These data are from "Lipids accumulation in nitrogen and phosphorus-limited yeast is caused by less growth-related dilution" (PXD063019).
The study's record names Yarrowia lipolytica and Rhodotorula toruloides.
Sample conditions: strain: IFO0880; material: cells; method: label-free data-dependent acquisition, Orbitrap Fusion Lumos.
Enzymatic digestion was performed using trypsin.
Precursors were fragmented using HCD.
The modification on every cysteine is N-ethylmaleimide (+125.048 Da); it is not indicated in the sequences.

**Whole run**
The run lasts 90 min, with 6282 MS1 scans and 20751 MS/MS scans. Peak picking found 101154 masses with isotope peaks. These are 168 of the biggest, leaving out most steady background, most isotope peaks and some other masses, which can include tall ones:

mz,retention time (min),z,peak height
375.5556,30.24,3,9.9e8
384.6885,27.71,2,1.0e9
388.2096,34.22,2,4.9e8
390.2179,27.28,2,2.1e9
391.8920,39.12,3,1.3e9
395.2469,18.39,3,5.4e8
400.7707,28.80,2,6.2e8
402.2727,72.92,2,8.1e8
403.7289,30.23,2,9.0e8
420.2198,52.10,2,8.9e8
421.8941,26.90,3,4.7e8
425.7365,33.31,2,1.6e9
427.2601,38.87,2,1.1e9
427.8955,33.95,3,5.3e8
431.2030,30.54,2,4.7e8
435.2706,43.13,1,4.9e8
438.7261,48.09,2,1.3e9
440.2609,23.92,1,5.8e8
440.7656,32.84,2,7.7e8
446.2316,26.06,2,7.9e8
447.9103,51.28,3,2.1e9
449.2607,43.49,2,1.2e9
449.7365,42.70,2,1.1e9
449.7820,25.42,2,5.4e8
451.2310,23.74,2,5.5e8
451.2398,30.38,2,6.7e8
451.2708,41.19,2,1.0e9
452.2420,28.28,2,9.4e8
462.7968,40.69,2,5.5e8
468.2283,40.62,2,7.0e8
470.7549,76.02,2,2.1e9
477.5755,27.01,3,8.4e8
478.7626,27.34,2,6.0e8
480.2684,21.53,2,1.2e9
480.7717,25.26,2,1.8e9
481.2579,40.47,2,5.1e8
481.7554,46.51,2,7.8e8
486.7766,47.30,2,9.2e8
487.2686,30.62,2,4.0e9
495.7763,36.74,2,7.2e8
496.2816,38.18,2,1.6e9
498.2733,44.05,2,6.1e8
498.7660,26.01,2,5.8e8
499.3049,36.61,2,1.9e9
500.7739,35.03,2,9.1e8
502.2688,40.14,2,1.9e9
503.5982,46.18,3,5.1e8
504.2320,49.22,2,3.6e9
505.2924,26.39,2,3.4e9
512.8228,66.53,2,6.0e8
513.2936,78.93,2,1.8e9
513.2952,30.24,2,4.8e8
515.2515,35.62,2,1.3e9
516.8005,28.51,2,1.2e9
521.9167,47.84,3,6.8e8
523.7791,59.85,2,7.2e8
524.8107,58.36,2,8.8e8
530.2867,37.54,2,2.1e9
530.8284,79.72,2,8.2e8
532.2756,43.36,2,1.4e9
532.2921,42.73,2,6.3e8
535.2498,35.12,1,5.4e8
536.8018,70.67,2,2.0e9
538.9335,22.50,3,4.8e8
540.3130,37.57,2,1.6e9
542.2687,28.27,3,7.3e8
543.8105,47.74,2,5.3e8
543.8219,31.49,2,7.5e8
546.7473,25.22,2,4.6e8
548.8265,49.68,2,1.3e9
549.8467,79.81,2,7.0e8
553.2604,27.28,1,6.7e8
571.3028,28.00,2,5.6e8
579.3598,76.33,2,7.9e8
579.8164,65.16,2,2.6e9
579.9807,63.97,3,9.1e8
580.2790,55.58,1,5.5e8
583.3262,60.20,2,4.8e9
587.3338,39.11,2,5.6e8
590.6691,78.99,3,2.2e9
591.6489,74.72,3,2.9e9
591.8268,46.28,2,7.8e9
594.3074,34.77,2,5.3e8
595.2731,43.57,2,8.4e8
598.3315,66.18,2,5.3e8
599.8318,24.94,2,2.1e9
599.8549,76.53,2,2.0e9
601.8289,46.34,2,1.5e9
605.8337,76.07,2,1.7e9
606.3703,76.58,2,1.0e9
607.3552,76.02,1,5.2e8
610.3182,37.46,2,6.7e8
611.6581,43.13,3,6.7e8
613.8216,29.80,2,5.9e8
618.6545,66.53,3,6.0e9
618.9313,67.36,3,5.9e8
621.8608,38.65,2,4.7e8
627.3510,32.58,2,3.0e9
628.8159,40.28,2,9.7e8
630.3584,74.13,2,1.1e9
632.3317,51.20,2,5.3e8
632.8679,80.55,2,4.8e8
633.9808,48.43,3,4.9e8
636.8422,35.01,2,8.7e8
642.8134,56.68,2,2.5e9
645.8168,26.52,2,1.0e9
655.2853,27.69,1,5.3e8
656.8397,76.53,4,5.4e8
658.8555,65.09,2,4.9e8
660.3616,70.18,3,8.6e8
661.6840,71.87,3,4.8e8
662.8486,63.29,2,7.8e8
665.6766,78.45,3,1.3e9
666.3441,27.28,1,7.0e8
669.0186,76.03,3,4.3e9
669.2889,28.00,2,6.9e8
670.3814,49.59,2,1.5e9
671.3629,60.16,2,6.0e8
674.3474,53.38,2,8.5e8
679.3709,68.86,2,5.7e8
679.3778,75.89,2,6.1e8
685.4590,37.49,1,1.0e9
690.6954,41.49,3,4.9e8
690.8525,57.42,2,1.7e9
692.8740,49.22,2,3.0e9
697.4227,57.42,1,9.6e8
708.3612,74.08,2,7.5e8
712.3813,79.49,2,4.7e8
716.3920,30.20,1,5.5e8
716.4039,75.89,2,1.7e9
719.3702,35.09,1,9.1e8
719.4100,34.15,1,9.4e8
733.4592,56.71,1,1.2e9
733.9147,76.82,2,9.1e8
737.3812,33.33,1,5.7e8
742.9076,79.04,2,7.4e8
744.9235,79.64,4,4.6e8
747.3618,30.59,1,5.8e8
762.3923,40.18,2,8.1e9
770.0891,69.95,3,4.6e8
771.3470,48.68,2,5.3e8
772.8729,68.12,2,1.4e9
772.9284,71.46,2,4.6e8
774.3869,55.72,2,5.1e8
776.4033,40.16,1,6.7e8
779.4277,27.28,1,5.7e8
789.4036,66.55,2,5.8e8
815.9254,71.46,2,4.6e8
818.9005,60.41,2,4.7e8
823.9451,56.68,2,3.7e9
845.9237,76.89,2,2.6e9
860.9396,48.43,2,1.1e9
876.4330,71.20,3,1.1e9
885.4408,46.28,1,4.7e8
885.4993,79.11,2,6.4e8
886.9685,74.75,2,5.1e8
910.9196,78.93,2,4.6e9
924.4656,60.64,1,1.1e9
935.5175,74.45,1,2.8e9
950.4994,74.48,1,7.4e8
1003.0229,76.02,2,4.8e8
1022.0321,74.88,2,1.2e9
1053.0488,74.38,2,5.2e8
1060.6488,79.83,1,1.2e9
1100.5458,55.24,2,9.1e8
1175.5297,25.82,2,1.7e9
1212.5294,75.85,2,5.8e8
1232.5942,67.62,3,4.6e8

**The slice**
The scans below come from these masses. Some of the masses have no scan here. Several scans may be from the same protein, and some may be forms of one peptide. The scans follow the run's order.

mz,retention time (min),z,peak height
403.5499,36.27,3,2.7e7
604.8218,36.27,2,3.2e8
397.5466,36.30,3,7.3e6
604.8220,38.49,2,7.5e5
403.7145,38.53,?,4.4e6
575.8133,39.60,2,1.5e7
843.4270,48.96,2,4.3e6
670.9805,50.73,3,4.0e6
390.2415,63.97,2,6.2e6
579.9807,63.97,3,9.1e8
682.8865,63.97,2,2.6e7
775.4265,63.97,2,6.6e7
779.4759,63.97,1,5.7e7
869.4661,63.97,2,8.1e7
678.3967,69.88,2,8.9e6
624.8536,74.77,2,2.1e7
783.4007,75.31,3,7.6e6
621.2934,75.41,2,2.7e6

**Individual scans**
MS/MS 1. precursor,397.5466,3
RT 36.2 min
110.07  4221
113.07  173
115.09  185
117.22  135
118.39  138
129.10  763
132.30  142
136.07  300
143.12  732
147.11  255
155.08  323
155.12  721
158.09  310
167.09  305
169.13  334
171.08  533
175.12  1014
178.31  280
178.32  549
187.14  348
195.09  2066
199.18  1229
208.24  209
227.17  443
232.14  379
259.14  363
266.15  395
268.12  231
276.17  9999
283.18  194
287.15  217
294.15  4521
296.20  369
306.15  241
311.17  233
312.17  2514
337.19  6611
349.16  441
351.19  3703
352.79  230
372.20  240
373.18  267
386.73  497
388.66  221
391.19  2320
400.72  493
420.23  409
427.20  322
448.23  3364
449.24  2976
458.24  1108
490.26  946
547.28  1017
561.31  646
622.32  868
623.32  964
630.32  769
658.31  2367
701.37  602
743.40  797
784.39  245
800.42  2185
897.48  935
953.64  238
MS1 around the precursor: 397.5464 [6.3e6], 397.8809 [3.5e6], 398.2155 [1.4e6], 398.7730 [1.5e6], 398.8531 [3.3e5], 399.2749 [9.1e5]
Proposed peptides:
#1 HGVPGIT(-18.01)GVDTR: probable, 90%
Source protein: Carbamoyl phosphate synthase arginine-specific small chain (FGENESH: predicted gene_3.481, A0A0K3C8U1)
Ion assignments:
immonium H	110.07
internal-PG	155.08
y1-NH3	158.09
a2	167.09
y1	175.12
b2	195.09
y2-NH3	259.14
y2	276.17
b3	294.15
internal-GVPG	311.17
b8²⁺	351.19
y7²⁺	372.20
y3-H2O	373.18
y3	391.19
b9²⁺	400.72
a5	420.23
b5	448.23
y9²⁺	449.24
b10²⁺	458.24
y4	490.26
y5	547.28
b6	561.31
y6	630.32
b8	701.37
y7	743.40
y8	800.42
y9	897.48

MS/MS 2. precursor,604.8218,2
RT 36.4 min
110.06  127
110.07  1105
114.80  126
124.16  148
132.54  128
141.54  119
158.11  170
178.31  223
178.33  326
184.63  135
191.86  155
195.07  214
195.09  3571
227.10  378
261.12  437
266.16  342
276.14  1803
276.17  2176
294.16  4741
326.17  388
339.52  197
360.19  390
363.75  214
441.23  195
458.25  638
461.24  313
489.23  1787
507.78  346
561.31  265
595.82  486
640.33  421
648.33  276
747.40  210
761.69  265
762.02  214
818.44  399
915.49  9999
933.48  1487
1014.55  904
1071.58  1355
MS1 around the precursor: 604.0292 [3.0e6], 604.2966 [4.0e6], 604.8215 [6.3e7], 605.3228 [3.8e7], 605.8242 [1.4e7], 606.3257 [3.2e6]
Compared with scan 1, the neutral mass is about 18.01 Da heavier. Recurring here: that scan's b2, b3, b6 and y2. Moved by the same mass, divided by the ion's charge: scan 1's b8²⁺ to 360.19, y6 to 648.33, y9 to 915.49, y9²⁺ to 458.25.
Proposed peptides:
#1 HGVPGITGVDTR: confident, 99%
Source protein: Carbamoyl phosphate synthase arginine-specific small chain (FGENESH: predicted gene_3.481, A0A0K3C8U1)
Ion assignments:
immonium H	110.07
b2	195.09
a3	266.16
b3-H2O	276.14
y2	276.17
b3	294.16
b8²⁺	360.19
y9²⁺	458.25
y10²⁺	507.78
b6	561.31
prec-H2O²⁺	595.82
y6	648.33
b9	818.44
y9	915.49
b10	933.48
y10	1014.55
y11	1071.58

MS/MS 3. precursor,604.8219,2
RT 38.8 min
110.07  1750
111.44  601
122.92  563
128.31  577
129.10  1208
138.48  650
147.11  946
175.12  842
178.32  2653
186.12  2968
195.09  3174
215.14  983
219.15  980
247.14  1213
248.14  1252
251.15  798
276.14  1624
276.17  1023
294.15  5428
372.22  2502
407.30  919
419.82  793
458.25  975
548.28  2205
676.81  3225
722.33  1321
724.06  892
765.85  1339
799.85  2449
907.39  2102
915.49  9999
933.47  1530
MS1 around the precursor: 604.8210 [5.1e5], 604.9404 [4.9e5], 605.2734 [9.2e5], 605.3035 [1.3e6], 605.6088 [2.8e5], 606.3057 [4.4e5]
Same precursor as scan 2, but 2 min later. Shared peaks include scan 2's b2, b3, b10, y2, y9 and y9²⁺.
Proposed peptides:
#1 HGVPGITGVDTR: probable, 90%
Source protein: Carbamoyl phosphate synthase arginine-specific small chain (FGENESH: predicted gene_3.481, A0A0K3C8U1)
Ion assignments:
immonium H	110.07
y1	175.12
b2	195.09
internal-IT	215.14
b3-H2O	276.14
y2	276.17
b3	294.15
y9²⁺	458.25
y9	915.49
b10	933.47

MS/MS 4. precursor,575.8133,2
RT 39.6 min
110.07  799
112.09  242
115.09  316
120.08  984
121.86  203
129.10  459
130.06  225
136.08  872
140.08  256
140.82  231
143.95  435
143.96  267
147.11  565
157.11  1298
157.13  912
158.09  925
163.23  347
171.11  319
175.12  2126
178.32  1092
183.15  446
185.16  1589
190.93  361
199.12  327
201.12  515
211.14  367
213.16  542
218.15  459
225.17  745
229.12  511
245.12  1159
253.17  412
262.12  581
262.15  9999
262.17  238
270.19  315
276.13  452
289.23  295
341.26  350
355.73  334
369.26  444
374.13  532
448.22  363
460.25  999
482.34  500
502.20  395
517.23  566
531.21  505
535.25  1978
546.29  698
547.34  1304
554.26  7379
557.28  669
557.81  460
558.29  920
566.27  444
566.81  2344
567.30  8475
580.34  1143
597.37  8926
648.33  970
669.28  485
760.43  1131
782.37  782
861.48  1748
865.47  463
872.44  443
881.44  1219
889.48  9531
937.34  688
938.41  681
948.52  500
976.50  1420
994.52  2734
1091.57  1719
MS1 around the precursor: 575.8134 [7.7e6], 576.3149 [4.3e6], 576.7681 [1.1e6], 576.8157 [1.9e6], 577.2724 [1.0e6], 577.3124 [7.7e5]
Proposed peptides:
#1 RLVLDYESR: confident, 99%
Source protein: BY PROTMAP: gi|472582349|gb|EMS20041.1| regulator of nonsense transcripts 2 [Rhodosporidium toruloides NP11] gi|647400254|emb|CDR45549.1| RHTO0S11e01882g1_1 [Rhodosporidium toruloides] (FGENESH: predicted gene_3.66, A0A0K3C7R1)
Ion assignments:
immonium R-NH3	112.09
immonium Y	136.08
y1-H2O	157.11
y1-NH3	158.09
y1	175.12
internal-LV-CO	185.16
internal-LD-CO	201.12
internal-LV	213.16
internal-LD	229.12
y2-NH3	245.12
b2-NH3	253.17
y2	262.15
b2	270.19
a3	341.26
b3	369.26
b4	482.34
y4	554.26
prec-H2O²⁺	566.81
prec-NH3²⁺	567.30
b5-NH3	580.34
b5	597.37
y5	669.28
b6	760.43
y6	782.37
a7	861.48
y7	881.44
b7	889.48
a8	948.52
b8	976.50
y8	994.52

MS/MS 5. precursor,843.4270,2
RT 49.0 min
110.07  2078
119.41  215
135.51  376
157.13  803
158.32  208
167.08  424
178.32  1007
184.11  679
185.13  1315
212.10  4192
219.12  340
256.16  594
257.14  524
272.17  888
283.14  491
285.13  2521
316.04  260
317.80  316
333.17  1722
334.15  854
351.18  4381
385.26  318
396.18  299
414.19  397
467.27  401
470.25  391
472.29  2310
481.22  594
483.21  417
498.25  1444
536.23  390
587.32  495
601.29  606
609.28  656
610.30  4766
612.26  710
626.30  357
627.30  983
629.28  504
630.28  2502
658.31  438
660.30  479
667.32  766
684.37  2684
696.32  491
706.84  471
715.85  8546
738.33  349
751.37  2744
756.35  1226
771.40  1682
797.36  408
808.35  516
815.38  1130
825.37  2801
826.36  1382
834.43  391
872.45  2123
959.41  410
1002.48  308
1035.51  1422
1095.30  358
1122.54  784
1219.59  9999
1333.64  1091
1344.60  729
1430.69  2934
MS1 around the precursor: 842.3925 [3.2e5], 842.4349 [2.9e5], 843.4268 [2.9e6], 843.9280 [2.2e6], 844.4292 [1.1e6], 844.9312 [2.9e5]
Proposed peptides:
#1 ALAPNPSYTSPDSIPR: confident, 99%
Source protein: 60s ribosomal protein l7 (AAT19DRAFT_13756, A0A2T0ACG3)
Ion assignments:
a2	157.13
internal-PN-CO	184.11
b2	185.13
internal-PN	212.10
b3	256.16
y2	272.17
internal-APN	283.14
y3	385.26
b5	467.27
y4	472.29
internal-PSYTS	536.23
y5	587.32
y11-H2O²⁺	601.29
y11²⁺	610.30
internal-PNPSYT	660.30
y12²⁺	667.32
y6	684.37
y13-H2O²⁺	706.84
y13²⁺	715.85
y14²⁺	751.37
y7	771.40
prec-H2O²⁺	834.43
y8	872.45
b10	1002.48
y9	1035.51
y10	1122.54
y11	1219.59
y12	1333.64
y13	1430.69

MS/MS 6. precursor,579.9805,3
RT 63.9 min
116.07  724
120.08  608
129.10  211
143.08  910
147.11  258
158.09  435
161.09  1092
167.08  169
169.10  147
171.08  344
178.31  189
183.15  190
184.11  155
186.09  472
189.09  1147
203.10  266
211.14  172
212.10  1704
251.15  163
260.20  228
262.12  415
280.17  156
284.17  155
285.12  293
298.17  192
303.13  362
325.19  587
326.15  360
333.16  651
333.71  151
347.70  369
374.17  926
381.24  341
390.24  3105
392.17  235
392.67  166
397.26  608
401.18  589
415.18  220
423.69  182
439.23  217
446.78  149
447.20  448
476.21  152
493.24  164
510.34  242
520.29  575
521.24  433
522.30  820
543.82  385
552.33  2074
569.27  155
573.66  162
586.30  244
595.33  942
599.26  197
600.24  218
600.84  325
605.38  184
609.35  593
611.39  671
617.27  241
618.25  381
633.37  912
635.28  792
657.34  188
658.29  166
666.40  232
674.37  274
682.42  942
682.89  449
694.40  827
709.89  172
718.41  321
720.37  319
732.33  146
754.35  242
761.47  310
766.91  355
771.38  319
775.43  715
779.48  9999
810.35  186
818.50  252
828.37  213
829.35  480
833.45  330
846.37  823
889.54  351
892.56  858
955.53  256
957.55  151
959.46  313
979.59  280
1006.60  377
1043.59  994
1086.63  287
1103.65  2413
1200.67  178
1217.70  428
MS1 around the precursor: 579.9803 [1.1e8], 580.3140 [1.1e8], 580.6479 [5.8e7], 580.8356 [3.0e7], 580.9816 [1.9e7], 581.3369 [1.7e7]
Proposed peptides:
#1 STNAFNPNLPATLHLK: confident, 99%
Source protein: Carbamoyl phosphate synthase arginine-specific small chain (FGENESH: predicted gene_3.481, A0A0K3C8U1)
Ion assignments:
immonium F	120.08
y1-H2O	129.10
y1	147.11
internal-NA-CO	158.09
a2	161.09
internal-PA	169.10
b2-H2O	171.08
internal-LP-CO	183.15
internal-NP-CO	184.11
internal-NA	186.09
b2	189.09
internal-LP	211.14
internal-NP	212.10
internal-LH	251.15
y2	260.20
internal-FN	262.12
b3-H2O	285.12
b3	303.13
internal-PNL	325.19
internal-NPN	326.15
internal-NAF	333.16
b4	374.17
y7-H2O²⁺	381.24
y7²⁺	390.24
y3	397.26
internal-NPNL	439.23
y8²⁺	446.78
internal-NAFN	447.20
a5	493.24
y4	510.34
internal-PATLH	520.29
b5	521.24
y10-NH3²⁺	543.82
y10²⁺	552.33
y11-NH3²⁺	600.84
y11²⁺	609.35
y5	611.39
b6-H2O	617.27
b6-NH3	618.25
internal-PATLHL	633.37
b6	635.28
y12-NH3²⁺	674.37
y6	682.42
y12²⁺	682.89
y13-NH3²⁺	709.89
y13²⁺	718.41
b7	732.33
y7-H2O	761.47
y14-NH3²⁺	766.91
y14²⁺	775.43
y7	779.48
b8-H2O	828.37
b8-NH3	829.35
b8	846.37
y8	892.56
b9	959.46
y9	1006.60
y10-NH3	1086.63
y10	1103.65
y11-NH3	1200.67
y11	1217.70
Further peaks fit a co-eluting peptide: GRPGNLVPLLAQM(+15.99)AVGK/3 at m/z 579.67, with b6 595.33, b7 694.40, y7 720.37, y8 833.45, y10 1043.59

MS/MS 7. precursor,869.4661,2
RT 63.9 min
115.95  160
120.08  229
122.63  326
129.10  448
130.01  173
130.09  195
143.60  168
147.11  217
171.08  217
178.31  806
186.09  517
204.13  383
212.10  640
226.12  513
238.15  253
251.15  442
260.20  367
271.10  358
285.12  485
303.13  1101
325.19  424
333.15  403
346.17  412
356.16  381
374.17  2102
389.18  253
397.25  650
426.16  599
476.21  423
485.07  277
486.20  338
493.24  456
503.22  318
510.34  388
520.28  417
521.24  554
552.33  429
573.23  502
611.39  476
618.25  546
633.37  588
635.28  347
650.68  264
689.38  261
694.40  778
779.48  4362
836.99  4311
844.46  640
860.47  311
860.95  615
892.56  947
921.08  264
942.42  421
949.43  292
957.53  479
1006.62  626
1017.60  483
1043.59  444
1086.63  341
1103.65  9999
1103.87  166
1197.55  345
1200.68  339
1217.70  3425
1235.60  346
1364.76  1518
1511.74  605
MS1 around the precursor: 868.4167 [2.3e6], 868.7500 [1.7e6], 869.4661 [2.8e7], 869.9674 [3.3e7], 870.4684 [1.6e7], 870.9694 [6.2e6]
The same neutral mass as scan 6, in a different charge state and at about the same time. The peaks in common include that scan's y4, y5, y7, y8, y9, y10, y10²⁺ and y11.
Proposed peptides:
#1 STNAFNPNLPATLHLK: confident, 99%
Source protein: Carbamoyl phosphate synthase arginine-specific small chain (FGENESH: predicted gene_3.481, A0A0K3C8U1)
Ion assignments:
immonium F	120.08
y1-H2O	129.10
y1-NH3	130.09
y1	147.11
b2-H2O	171.08
internal-NA	186.09
internal-NP	212.10
internal-LH	251.15
y2	260.20
b3-H2O	285.12
b3	303.13
internal-PNL	325.19
internal-NAF	333.15
a4	346.17
b4-H2O	356.16
b4	374.17
y3	397.25
a5	493.24
b5-H2O	503.22
y4	510.34
b5	521.24
y10²⁺	552.33
y5	611.39
b6-NH3	618.25
internal-PATLHL	633.37
b6	635.28
y7	779.48
prec-H2O²⁺	860.47
prec-NH3²⁺	860.95
y8	892.56
b9-NH3	942.42
y9	1006.62
y10-NH3	1086.63
y10	1103.65
y11-NH3	1200.68
y11	1217.70
y12	1364.76

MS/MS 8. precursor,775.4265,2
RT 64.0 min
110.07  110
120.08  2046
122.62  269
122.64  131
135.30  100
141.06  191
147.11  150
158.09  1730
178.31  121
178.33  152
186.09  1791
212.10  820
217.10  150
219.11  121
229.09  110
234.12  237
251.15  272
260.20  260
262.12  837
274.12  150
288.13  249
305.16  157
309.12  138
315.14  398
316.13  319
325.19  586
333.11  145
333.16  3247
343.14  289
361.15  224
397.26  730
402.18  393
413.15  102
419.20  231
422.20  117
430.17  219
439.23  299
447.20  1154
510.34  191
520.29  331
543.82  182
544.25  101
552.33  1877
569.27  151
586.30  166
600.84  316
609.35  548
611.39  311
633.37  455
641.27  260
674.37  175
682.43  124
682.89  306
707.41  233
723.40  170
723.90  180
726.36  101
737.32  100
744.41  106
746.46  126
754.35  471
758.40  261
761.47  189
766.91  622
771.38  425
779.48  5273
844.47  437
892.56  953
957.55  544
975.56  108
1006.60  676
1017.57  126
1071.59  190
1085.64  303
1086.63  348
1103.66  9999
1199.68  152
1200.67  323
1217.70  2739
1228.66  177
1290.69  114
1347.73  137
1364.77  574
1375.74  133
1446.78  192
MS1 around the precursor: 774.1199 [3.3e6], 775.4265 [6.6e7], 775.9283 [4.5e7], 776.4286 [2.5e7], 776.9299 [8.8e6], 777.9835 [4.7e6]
Compared with scan 7, this peptide measures about 188.08 Da lighter. The two peak together, so the shorter may have broken off the longer in the ion source. The peaks in common include scan 7's y5, y7, y8, y9, y10, y10²⁺, y11 and y12. Moved by the same mass: scan 7's b4 to 186.09 (b2 here), b5 to 333.16 (b3 here), b6 to 447.20 (b4 here).
Proposed peptides:
#1 NAFNPNLPATLHLK: confident, 99%
Source protein: Carbamoyl phosphate synthase arginine-specific small chain (FGENESH: predicted gene_3.481, A0A0K3C8U1)
Ion assignments:
immonium H	110.07
immonium F	120.08
y1	147.11
a2	158.09
b2	186.09
internal-NP	212.10
internal-AF	219.11
internal-FN-CO	234.12
internal-LH	251.15
y2	260.20
internal-FN	262.12
a3	305.16
b3-H2O	315.14
b3-NH3	316.13
internal-PNL	325.19
b3	333.16
y3	397.26
a4	419.20
b4-NH3	430.17
internal-NPNL	439.23
b4	447.20
y4	510.34
internal-PATLH	520.29
y10-NH3²⁺	543.82
b5	544.25
y10²⁺	552.33
y11-NH3²⁺	600.84
y11²⁺	609.35
y5	611.39
internal-PATLHL	633.37
b6-NH3	641.27
y12-NH3²⁺	674.37
y6	682.43
y12²⁺	682.89
b7-NH3	754.35
y7-H2O	761.47
prec-NH3²⁺	766.91
b7	771.38
y7	779.48
y8	892.56
y9	1006.60
y10-H2O	1085.64
y10-NH3	1086.63
y10	1103.66
y11-H2O	1199.68
y11-NH3	1200.67
y11	1217.70
y12-NH3	1347.73
y12	1364.77

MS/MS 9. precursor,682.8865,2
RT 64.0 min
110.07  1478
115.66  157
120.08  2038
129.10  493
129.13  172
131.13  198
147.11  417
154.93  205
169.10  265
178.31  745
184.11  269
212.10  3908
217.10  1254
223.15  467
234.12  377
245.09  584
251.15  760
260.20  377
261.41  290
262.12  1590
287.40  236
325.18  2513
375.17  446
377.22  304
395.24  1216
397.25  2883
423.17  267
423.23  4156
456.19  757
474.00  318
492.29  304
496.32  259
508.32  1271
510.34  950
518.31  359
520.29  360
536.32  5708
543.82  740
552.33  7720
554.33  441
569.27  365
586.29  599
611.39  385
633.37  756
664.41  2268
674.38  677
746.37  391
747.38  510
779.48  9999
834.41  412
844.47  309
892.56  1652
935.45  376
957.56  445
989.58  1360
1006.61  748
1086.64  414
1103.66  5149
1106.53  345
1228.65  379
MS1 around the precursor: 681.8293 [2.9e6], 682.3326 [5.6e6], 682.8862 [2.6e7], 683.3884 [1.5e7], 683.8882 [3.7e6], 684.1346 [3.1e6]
Relative to scan 8, this peptide measures about 185.08 Da lighter. The two peak together, so the shorter may have broken off the longer in the ion source. Shared peaks include that scan's y3, y4, y5, y7, y8, y9, y10 and y10²⁺. Shifted by that mass: scan 8's b4 to 262.12 (b2 here), b7 to 586.29 (b5 here).
Proposed peptides:
#1 FNPNLPATLHLK: confident, 99%
Source protein: Carbamoyl phosphate synthase arginine-specific small chain (FGENESH: predicted gene_3.481, A0A0K3C8U1)
Ion assignments:
immonium H	110.07
immonium F	120.08
y1-H2O	129.10
y1	147.11
internal-PA	169.10
internal-NP-CO	184.11
internal-NP	212.10
internal-LH-CO	223.15
a2	234.12
b2-NH3	245.09
internal-LH	251.15
y2	260.20
b2	262.12
internal-PNL	325.18
y3	397.25
internal-ATLH	423.23
b4-NH3	456.19
y4	510.34
internal-PATLH	520.29
y10-NH3²⁺	543.82
y10²⁺	552.33
b5-NH3	569.27
b5	586.29
y5	611.39
internal-PATLHL	633.37
y6-H2O	664.41
prec-NH3²⁺	674.38
y7	779.48
y8	892.56
y9-NH3	989.58
y9	1006.61
y10-NH3	1086.64
y10	1103.66

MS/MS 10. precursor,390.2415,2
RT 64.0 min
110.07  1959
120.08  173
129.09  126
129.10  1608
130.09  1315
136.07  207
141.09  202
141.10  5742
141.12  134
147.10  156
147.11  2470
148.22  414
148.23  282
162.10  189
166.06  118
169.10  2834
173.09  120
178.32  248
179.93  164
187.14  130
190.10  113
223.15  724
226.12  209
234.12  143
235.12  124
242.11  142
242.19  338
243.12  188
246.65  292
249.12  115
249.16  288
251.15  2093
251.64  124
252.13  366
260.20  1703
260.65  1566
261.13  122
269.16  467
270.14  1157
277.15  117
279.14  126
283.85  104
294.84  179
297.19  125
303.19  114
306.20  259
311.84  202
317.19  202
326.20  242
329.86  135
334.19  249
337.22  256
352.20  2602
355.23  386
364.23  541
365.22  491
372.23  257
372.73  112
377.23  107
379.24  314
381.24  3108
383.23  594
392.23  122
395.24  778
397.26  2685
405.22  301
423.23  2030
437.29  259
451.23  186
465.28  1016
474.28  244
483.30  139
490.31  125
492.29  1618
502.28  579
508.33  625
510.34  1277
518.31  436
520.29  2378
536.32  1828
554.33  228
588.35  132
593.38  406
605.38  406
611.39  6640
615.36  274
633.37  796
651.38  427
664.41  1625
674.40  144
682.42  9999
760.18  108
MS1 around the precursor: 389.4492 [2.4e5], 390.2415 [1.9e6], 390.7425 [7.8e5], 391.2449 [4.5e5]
Against scan 9, the neutral mass is about 585.29 Da lighter. The two peak together, so the shorter may have broken off the longer in the ion source. Shared peaks include scan 9's y1, y2, y3, y4 and y5.
Proposed peptides:
#1 PATLHLK: confident, 99%
Source protein: Carbamoyl phosphate synthase arginine-specific small chain (FGENESH: predicted gene_3.481, A0A0K3C8U1)
Ion assignments:
immonium H	110.07
y1-H2O	129.10
y1-NH3	130.09
a2	141.10
y1	147.11
b2	169.10
internal-AT	173.09
internal-LH-CO	223.15
y2-H2O	242.19
internal-LH	251.15
b5-H2O²⁺	251.64
b3-H2O	252.13
y2	260.20
b5²⁺	260.65
b3	270.14
y5-H2O²⁺	297.19
y5²⁺	306.20
b6²⁺	317.19
internal-TLH-H2O	334.19
internal-TLH	352.20
a4	355.23
internal-LHL	364.23
b4-H2O	365.22
y3-H2O	379.24
prec-H2O²⁺	381.24
b4	383.23
y3	397.26
internal-ATLH	423.23
internal-TLHL	465.28
a5	492.29
b5-H2O	502.28
y4	510.34
b5	520.29
y5-H2O	593.38
a6	605.38
y5	611.39
b6-H2O	615.36
b6	633.37
y6-H2O	664.41
y6	682.42

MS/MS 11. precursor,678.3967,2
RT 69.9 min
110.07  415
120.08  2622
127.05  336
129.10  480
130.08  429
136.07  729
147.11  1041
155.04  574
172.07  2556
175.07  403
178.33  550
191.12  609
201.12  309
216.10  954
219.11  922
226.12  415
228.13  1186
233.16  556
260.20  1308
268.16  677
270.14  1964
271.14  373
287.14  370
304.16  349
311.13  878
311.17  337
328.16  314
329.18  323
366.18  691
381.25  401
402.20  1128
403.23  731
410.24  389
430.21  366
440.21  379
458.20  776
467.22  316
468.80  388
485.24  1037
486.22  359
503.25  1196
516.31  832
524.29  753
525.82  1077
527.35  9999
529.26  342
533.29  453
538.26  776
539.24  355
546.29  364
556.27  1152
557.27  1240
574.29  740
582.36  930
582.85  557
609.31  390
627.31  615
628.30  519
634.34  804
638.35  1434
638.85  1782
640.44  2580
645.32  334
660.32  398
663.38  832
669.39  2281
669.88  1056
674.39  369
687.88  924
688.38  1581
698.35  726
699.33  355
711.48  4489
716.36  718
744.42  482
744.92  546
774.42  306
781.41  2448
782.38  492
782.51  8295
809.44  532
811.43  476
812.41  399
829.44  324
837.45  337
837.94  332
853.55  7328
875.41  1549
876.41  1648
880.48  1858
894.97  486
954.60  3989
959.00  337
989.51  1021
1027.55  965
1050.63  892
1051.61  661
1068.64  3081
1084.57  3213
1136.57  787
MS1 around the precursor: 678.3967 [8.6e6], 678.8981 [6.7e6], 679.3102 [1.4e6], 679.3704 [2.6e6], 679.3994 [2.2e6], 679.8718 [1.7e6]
Proposed peptides:
#1 SSLNTAAAIPGLLK: confident, 99%
Source protein: BY PROTMAP: gi|472582349|gb|EMS20041.1| regulator of nonsense transcripts 2 [Rhodosporidium toruloides NP11] gi|647400254|emb|CDR45549.1| RHTO0S11e01882g1_1 [Rhodosporidium toruloides] (FGENESH: predicted gene_3.66, A0A0K3C7R1)
Ion assignments:
y1-H2O	129.10
y1-NH3	130.08
y1	147.11
b2	175.07
internal-SL	201.12
internal-NT	216.10
internal-LN	228.13
y2	260.20
internal-IPG	268.16
b3-H2O	270.14
internal-NTA	287.14
internal-LNT-H2O	311.17
internal-LNT	329.18
internal-IPGL	381.25
b4	402.20
y10-H2O²⁺	468.80
b5-H2O	485.24
b5-NH3	486.22
b5	503.25
y11-H2O²⁺	525.82
y5	527.35
a6	546.29
b6-H2O	556.27
b6-NH3	557.27
b6	574.29
y12-H2O²⁺	582.36
y12-NH3²⁺	582.85
b7-H2O	627.31
b7-NH3	628.30
y6	640.44
b7	645.32
prec-H2O²⁺	669.39
prec-NH3²⁺	669.88
b8-H2O	698.35
b8-NH3	699.33
y7	711.48
b8	716.36
y8	782.51
b9-H2O	811.43
b9-NH3	812.41
b9	829.44
y9	853.55
y10	954.60
y11-H2O	1050.63
y11-NH3	1051.61
y11	1068.64
Further peaks fit a co-eluting peptide: GNVGFVFTSADLK/2 at m/z 677.85, with b2 172.07, b3 271.14, y5 533.29, y6 634.34, y7 781.41, y8 880.48, y9 1027.55, y10 1084.57

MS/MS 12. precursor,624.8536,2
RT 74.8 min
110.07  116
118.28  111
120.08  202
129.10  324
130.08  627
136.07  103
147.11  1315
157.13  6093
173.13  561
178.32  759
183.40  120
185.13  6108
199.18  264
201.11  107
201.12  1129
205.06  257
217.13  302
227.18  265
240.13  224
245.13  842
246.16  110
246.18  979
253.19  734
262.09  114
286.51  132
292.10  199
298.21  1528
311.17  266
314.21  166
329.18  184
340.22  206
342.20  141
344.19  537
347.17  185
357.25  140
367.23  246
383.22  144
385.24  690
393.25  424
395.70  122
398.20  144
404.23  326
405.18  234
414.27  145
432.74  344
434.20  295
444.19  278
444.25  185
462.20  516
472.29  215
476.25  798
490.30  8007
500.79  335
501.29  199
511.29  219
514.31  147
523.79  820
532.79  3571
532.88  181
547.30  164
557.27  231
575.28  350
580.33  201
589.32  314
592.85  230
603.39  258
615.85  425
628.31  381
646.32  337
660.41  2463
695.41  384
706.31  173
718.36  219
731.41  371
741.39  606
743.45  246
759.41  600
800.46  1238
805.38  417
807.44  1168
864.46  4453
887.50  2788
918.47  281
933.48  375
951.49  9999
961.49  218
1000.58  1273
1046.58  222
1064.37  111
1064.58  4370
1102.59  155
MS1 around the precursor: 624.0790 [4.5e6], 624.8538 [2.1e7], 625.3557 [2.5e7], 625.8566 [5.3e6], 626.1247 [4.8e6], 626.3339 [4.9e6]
Proposed peptides:
#1 ALLSGM(+15.99)GLPFVK: confident, 99%
Source protein: 60s ribosomal protein l7 (AAT19DRAFT_13756, A0A2T0ACG3)
Ion assignments:
immonium F	120.08
y1-H2O	129.10
y1-NH3	130.08
y1	147.11
a2	157.13
internal-LS-CO	173.13
b2	185.13
internal-LL-CO	199.18
internal-LS	201.12
internal-GM(+15.99)	205.06
internal-PF-CO	217.13
internal-LL	227.18
internal-PF	245.13
y2	246.18
internal-GM(+15.99)G	262.09
internal-SGM(+15.99)	292.10
b3	298.21
internal-LLS	314.21
internal-PFV	344.19
a4	357.25
b4-H2O	367.23
b4	385.24
y3	393.25
y7²⁺	404.23
internal-LSGM(+15.99)	405.18
y8²⁺	432.74
y9-CH4SO²⁺	444.25
y4-H2O	472.29
y9²⁺	476.25
y4	490.30
y10-CH4SO²⁺	500.79
y10-H2O²⁺	523.79
y10²⁺	532.79
y11-H2O²⁺	580.33
prec-CH4SO²⁺	592.85
y5	603.39
prec-H2O²⁺	615.85
b7-H2O	628.31
b7	646.32
y6	660.41
b8-CH4SO	695.41
a8	731.41
b8-H2O	741.39
y7-CH4SO	743.45
b8	759.41
y8-CH4SO	800.46
y7	807.44
y8	864.46
y9-CH4SO	887.50
y9-H2O	933.48
y9	951.49
y10-CH4SO	1000.58
y10-H2O	1046.58
y10	1064.58
b11	1102.59

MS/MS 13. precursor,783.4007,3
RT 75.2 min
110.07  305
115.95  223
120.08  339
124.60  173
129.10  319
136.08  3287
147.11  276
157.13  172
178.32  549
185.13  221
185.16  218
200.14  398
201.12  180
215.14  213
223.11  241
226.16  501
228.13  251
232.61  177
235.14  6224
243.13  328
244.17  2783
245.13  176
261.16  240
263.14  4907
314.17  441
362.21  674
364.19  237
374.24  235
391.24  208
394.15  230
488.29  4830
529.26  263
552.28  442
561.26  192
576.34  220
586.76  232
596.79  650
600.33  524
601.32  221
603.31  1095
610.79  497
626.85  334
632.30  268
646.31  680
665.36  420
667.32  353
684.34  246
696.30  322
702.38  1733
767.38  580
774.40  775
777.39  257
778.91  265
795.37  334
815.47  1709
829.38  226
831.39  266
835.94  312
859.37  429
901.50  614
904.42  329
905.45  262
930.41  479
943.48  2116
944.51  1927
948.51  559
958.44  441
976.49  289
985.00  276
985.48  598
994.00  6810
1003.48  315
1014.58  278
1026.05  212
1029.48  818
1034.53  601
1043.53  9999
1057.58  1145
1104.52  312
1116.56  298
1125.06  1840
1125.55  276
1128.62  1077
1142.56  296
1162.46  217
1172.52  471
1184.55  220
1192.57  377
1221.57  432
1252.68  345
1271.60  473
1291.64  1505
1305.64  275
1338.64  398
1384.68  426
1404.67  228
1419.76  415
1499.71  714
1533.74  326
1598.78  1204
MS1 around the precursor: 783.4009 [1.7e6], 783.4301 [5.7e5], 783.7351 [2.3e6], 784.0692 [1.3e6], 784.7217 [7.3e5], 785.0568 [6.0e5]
Proposed peptides:
#1 VYVTSQNHQYALELVDPFPK: confident, 99%
Source protein: Carbamoyl phosphate synthase arginine-specific small chain (FGENESH: predicted gene_3.481, A0A0K3C8U1)
Ion assignments:
immonium H	110.07
immonium F	120.08
y1-H2O	129.10
immonium Y	136.08
y1	147.11
internal-AL-CO	157.13
internal-AL	185.13
internal-VT	201.12
internal-LE-CO	215.14
y2-H2O	226.16
a2	235.14
internal-LE	243.13
y2	244.17
b2-H2O	245.13
b2	263.14
internal-ALE	314.17
b3	362.21
y3	391.24
y4	488.29
b9²⁺	529.26
y5	603.31
b10²⁺	610.79
b11²⁺	646.31
y6	702.38
b13²⁺	767.38
prec-H2O³⁺	777.39
y13²⁺	778.91
y7	815.47
y14²⁺	835.94
y16²⁺	943.48
y8	944.51
y17-H2O²⁺	985.00
y17-NH3²⁺	985.48
y17²⁺	994.00
y18-H2O²⁺	1034.53
y18²⁺	1043.53
y9	1057.58
y19-NH3²⁺	1116.56
y19²⁺	1125.06
y10	1128.62
y12	1419.76
b13	1533.74

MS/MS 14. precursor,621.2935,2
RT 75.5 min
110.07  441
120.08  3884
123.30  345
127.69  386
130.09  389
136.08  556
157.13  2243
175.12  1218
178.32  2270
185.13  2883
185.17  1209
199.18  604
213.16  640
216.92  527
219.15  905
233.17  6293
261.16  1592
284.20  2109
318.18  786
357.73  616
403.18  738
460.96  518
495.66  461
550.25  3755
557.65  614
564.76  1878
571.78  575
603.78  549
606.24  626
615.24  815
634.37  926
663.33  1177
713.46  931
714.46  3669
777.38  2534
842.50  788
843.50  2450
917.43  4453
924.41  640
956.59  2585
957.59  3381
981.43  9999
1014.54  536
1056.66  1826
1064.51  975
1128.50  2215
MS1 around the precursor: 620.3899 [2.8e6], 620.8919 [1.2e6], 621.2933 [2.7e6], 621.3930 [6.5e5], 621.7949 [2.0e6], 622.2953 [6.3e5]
Proposed peptides:
#1 LFGM(+15.99)NIFCR: confident, 99%
Source protein: 60s ribosomal protein l7 (AAT19DRAFT_13756, A0A2T0ACG3)
Ion assignments:
immonium F	120.08
y1	175.12
a2	233.17
b2	261.16
b3	318.18
y2	403.18
y3	550.25
y8²⁺	564.76
y4	663.33
y5	777.38
y7-CH4SO	917.43
y6	924.41
y7	981.43
y8	1128.50

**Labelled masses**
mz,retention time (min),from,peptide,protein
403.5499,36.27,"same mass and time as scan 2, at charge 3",HGVPGITGVDTR,Carbamoyl phosphate synthase arginine-specific small chain (A0A0K3C8U1)
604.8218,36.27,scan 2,HGVPGITGVDTR,Carbamoyl phosphate synthase arginine-specific small chain (A0A0K3C8U1)
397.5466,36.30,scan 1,HGVPGIT(-18.01)GVDTR,Carbamoyl phosphate synthase arginine-specific small chain (A0A0K3C8U1)
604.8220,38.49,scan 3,HGVPGITGVDTR,Carbamoyl phosphate synthase arginine-specific small chain (A0A0K3C8U1)
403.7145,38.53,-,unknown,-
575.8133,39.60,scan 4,RLVLDYESR,BY PROTMAP: gi|472582349|gb|EMS20041.1| regulator of nonsense transcripts 2 [Rhodosporidium toruloides NP11] gi|647400254|emb|CDR45549.1| RHTO0S11e01882g1_1 [Rhodosporidium toruloides] (A0A0K3C7R1)
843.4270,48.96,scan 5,ALAPNPSYTSPDSIPR,60s ribosomal protein l7 (A0A2T0ACG3)
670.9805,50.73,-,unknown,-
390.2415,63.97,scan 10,PATLHLK,Carbamoyl phosphate synthase arginine-specific small chain (A0A0K3C8U1)
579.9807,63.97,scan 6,STNAFNPNLPATLHLK,Carbamoyl phosphate synthase arginine-specific small chain (A0A0K3C8U1)
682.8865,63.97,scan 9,FNPNLPATLHLK,Carbamoyl phosphate synthase arginine-specific small chain (A0A0K3C8U1)
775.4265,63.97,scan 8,NAFNPNLPATLHLK,Carbamoyl phosphate synthase arginine-specific small chain (A0A0K3C8U1)
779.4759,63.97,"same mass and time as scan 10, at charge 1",PATLHLK,Carbamoyl phosphate synthase arginine-specific small chain (A0A0K3C8U1)
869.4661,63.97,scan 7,STNAFNPNLPATLHLK,Carbamoyl phosphate synthase arginine-specific small chain (A0A0K3C8U1)
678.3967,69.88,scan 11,SSLNTAAAIPGLLK,BY PROTMAP: gi|472582349|gb|EMS20041.1| regulator of nonsense transcripts 2 [Rhodosporidium toruloides NP11] gi|647400254|emb|CDR45549.1| RHTO0S11e01882g1_1 [Rhodosporidium toruloides] (A0A0K3C7R1)
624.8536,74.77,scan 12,ALLSGM(+15.99)GLPFVK,60s ribosomal protein l7 (A0A2T0ACG3)
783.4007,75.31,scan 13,VYVTSQNHQYALELVDPFPK,Carbamoyl phosphate synthase arginine-specific small chain (A0A0K3C8U1)
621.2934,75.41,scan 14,LFGM(+15.99)NIFCR,60s ribosomal protein l7 (A0A2T0ACG3)

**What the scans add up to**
- Scans 1, 2, 3, 6, 7, 8, 9, 10 and 13: 6 peptides of Carbamoyl phosphate synthase arginine-specific small chain (FGENESH: predicted gene_3.481, A0A0K3C8U1). These scans cover residues 29-44, 152-163 and 339-358 of its 441 residues.
- Scans 4 and 11: 2 peptides of BY PROTMAP: gi|472582349|gb|EMS20041.1| regulator of nonsense transcripts 2 [Rhodosporidium toruloides NP11] gi|647400254|emb|CDR45549.1| RHTO0S11e01882g1_1 [Rhodosporidium toruloides] (FGENESH: predicted gene_3.66, A0A0K3C7R1). These scans cover residues 61-74 and 1075-1083 of its 1120 residues.
- Scans 5, 12 and 14: 3 peptides of 60s ribosomal protein l7 (AAT19DRAFT_13756, A0A2T0ACG3). These scans cover residues 134-149, 296-304 and 318-329 of its 330 residues.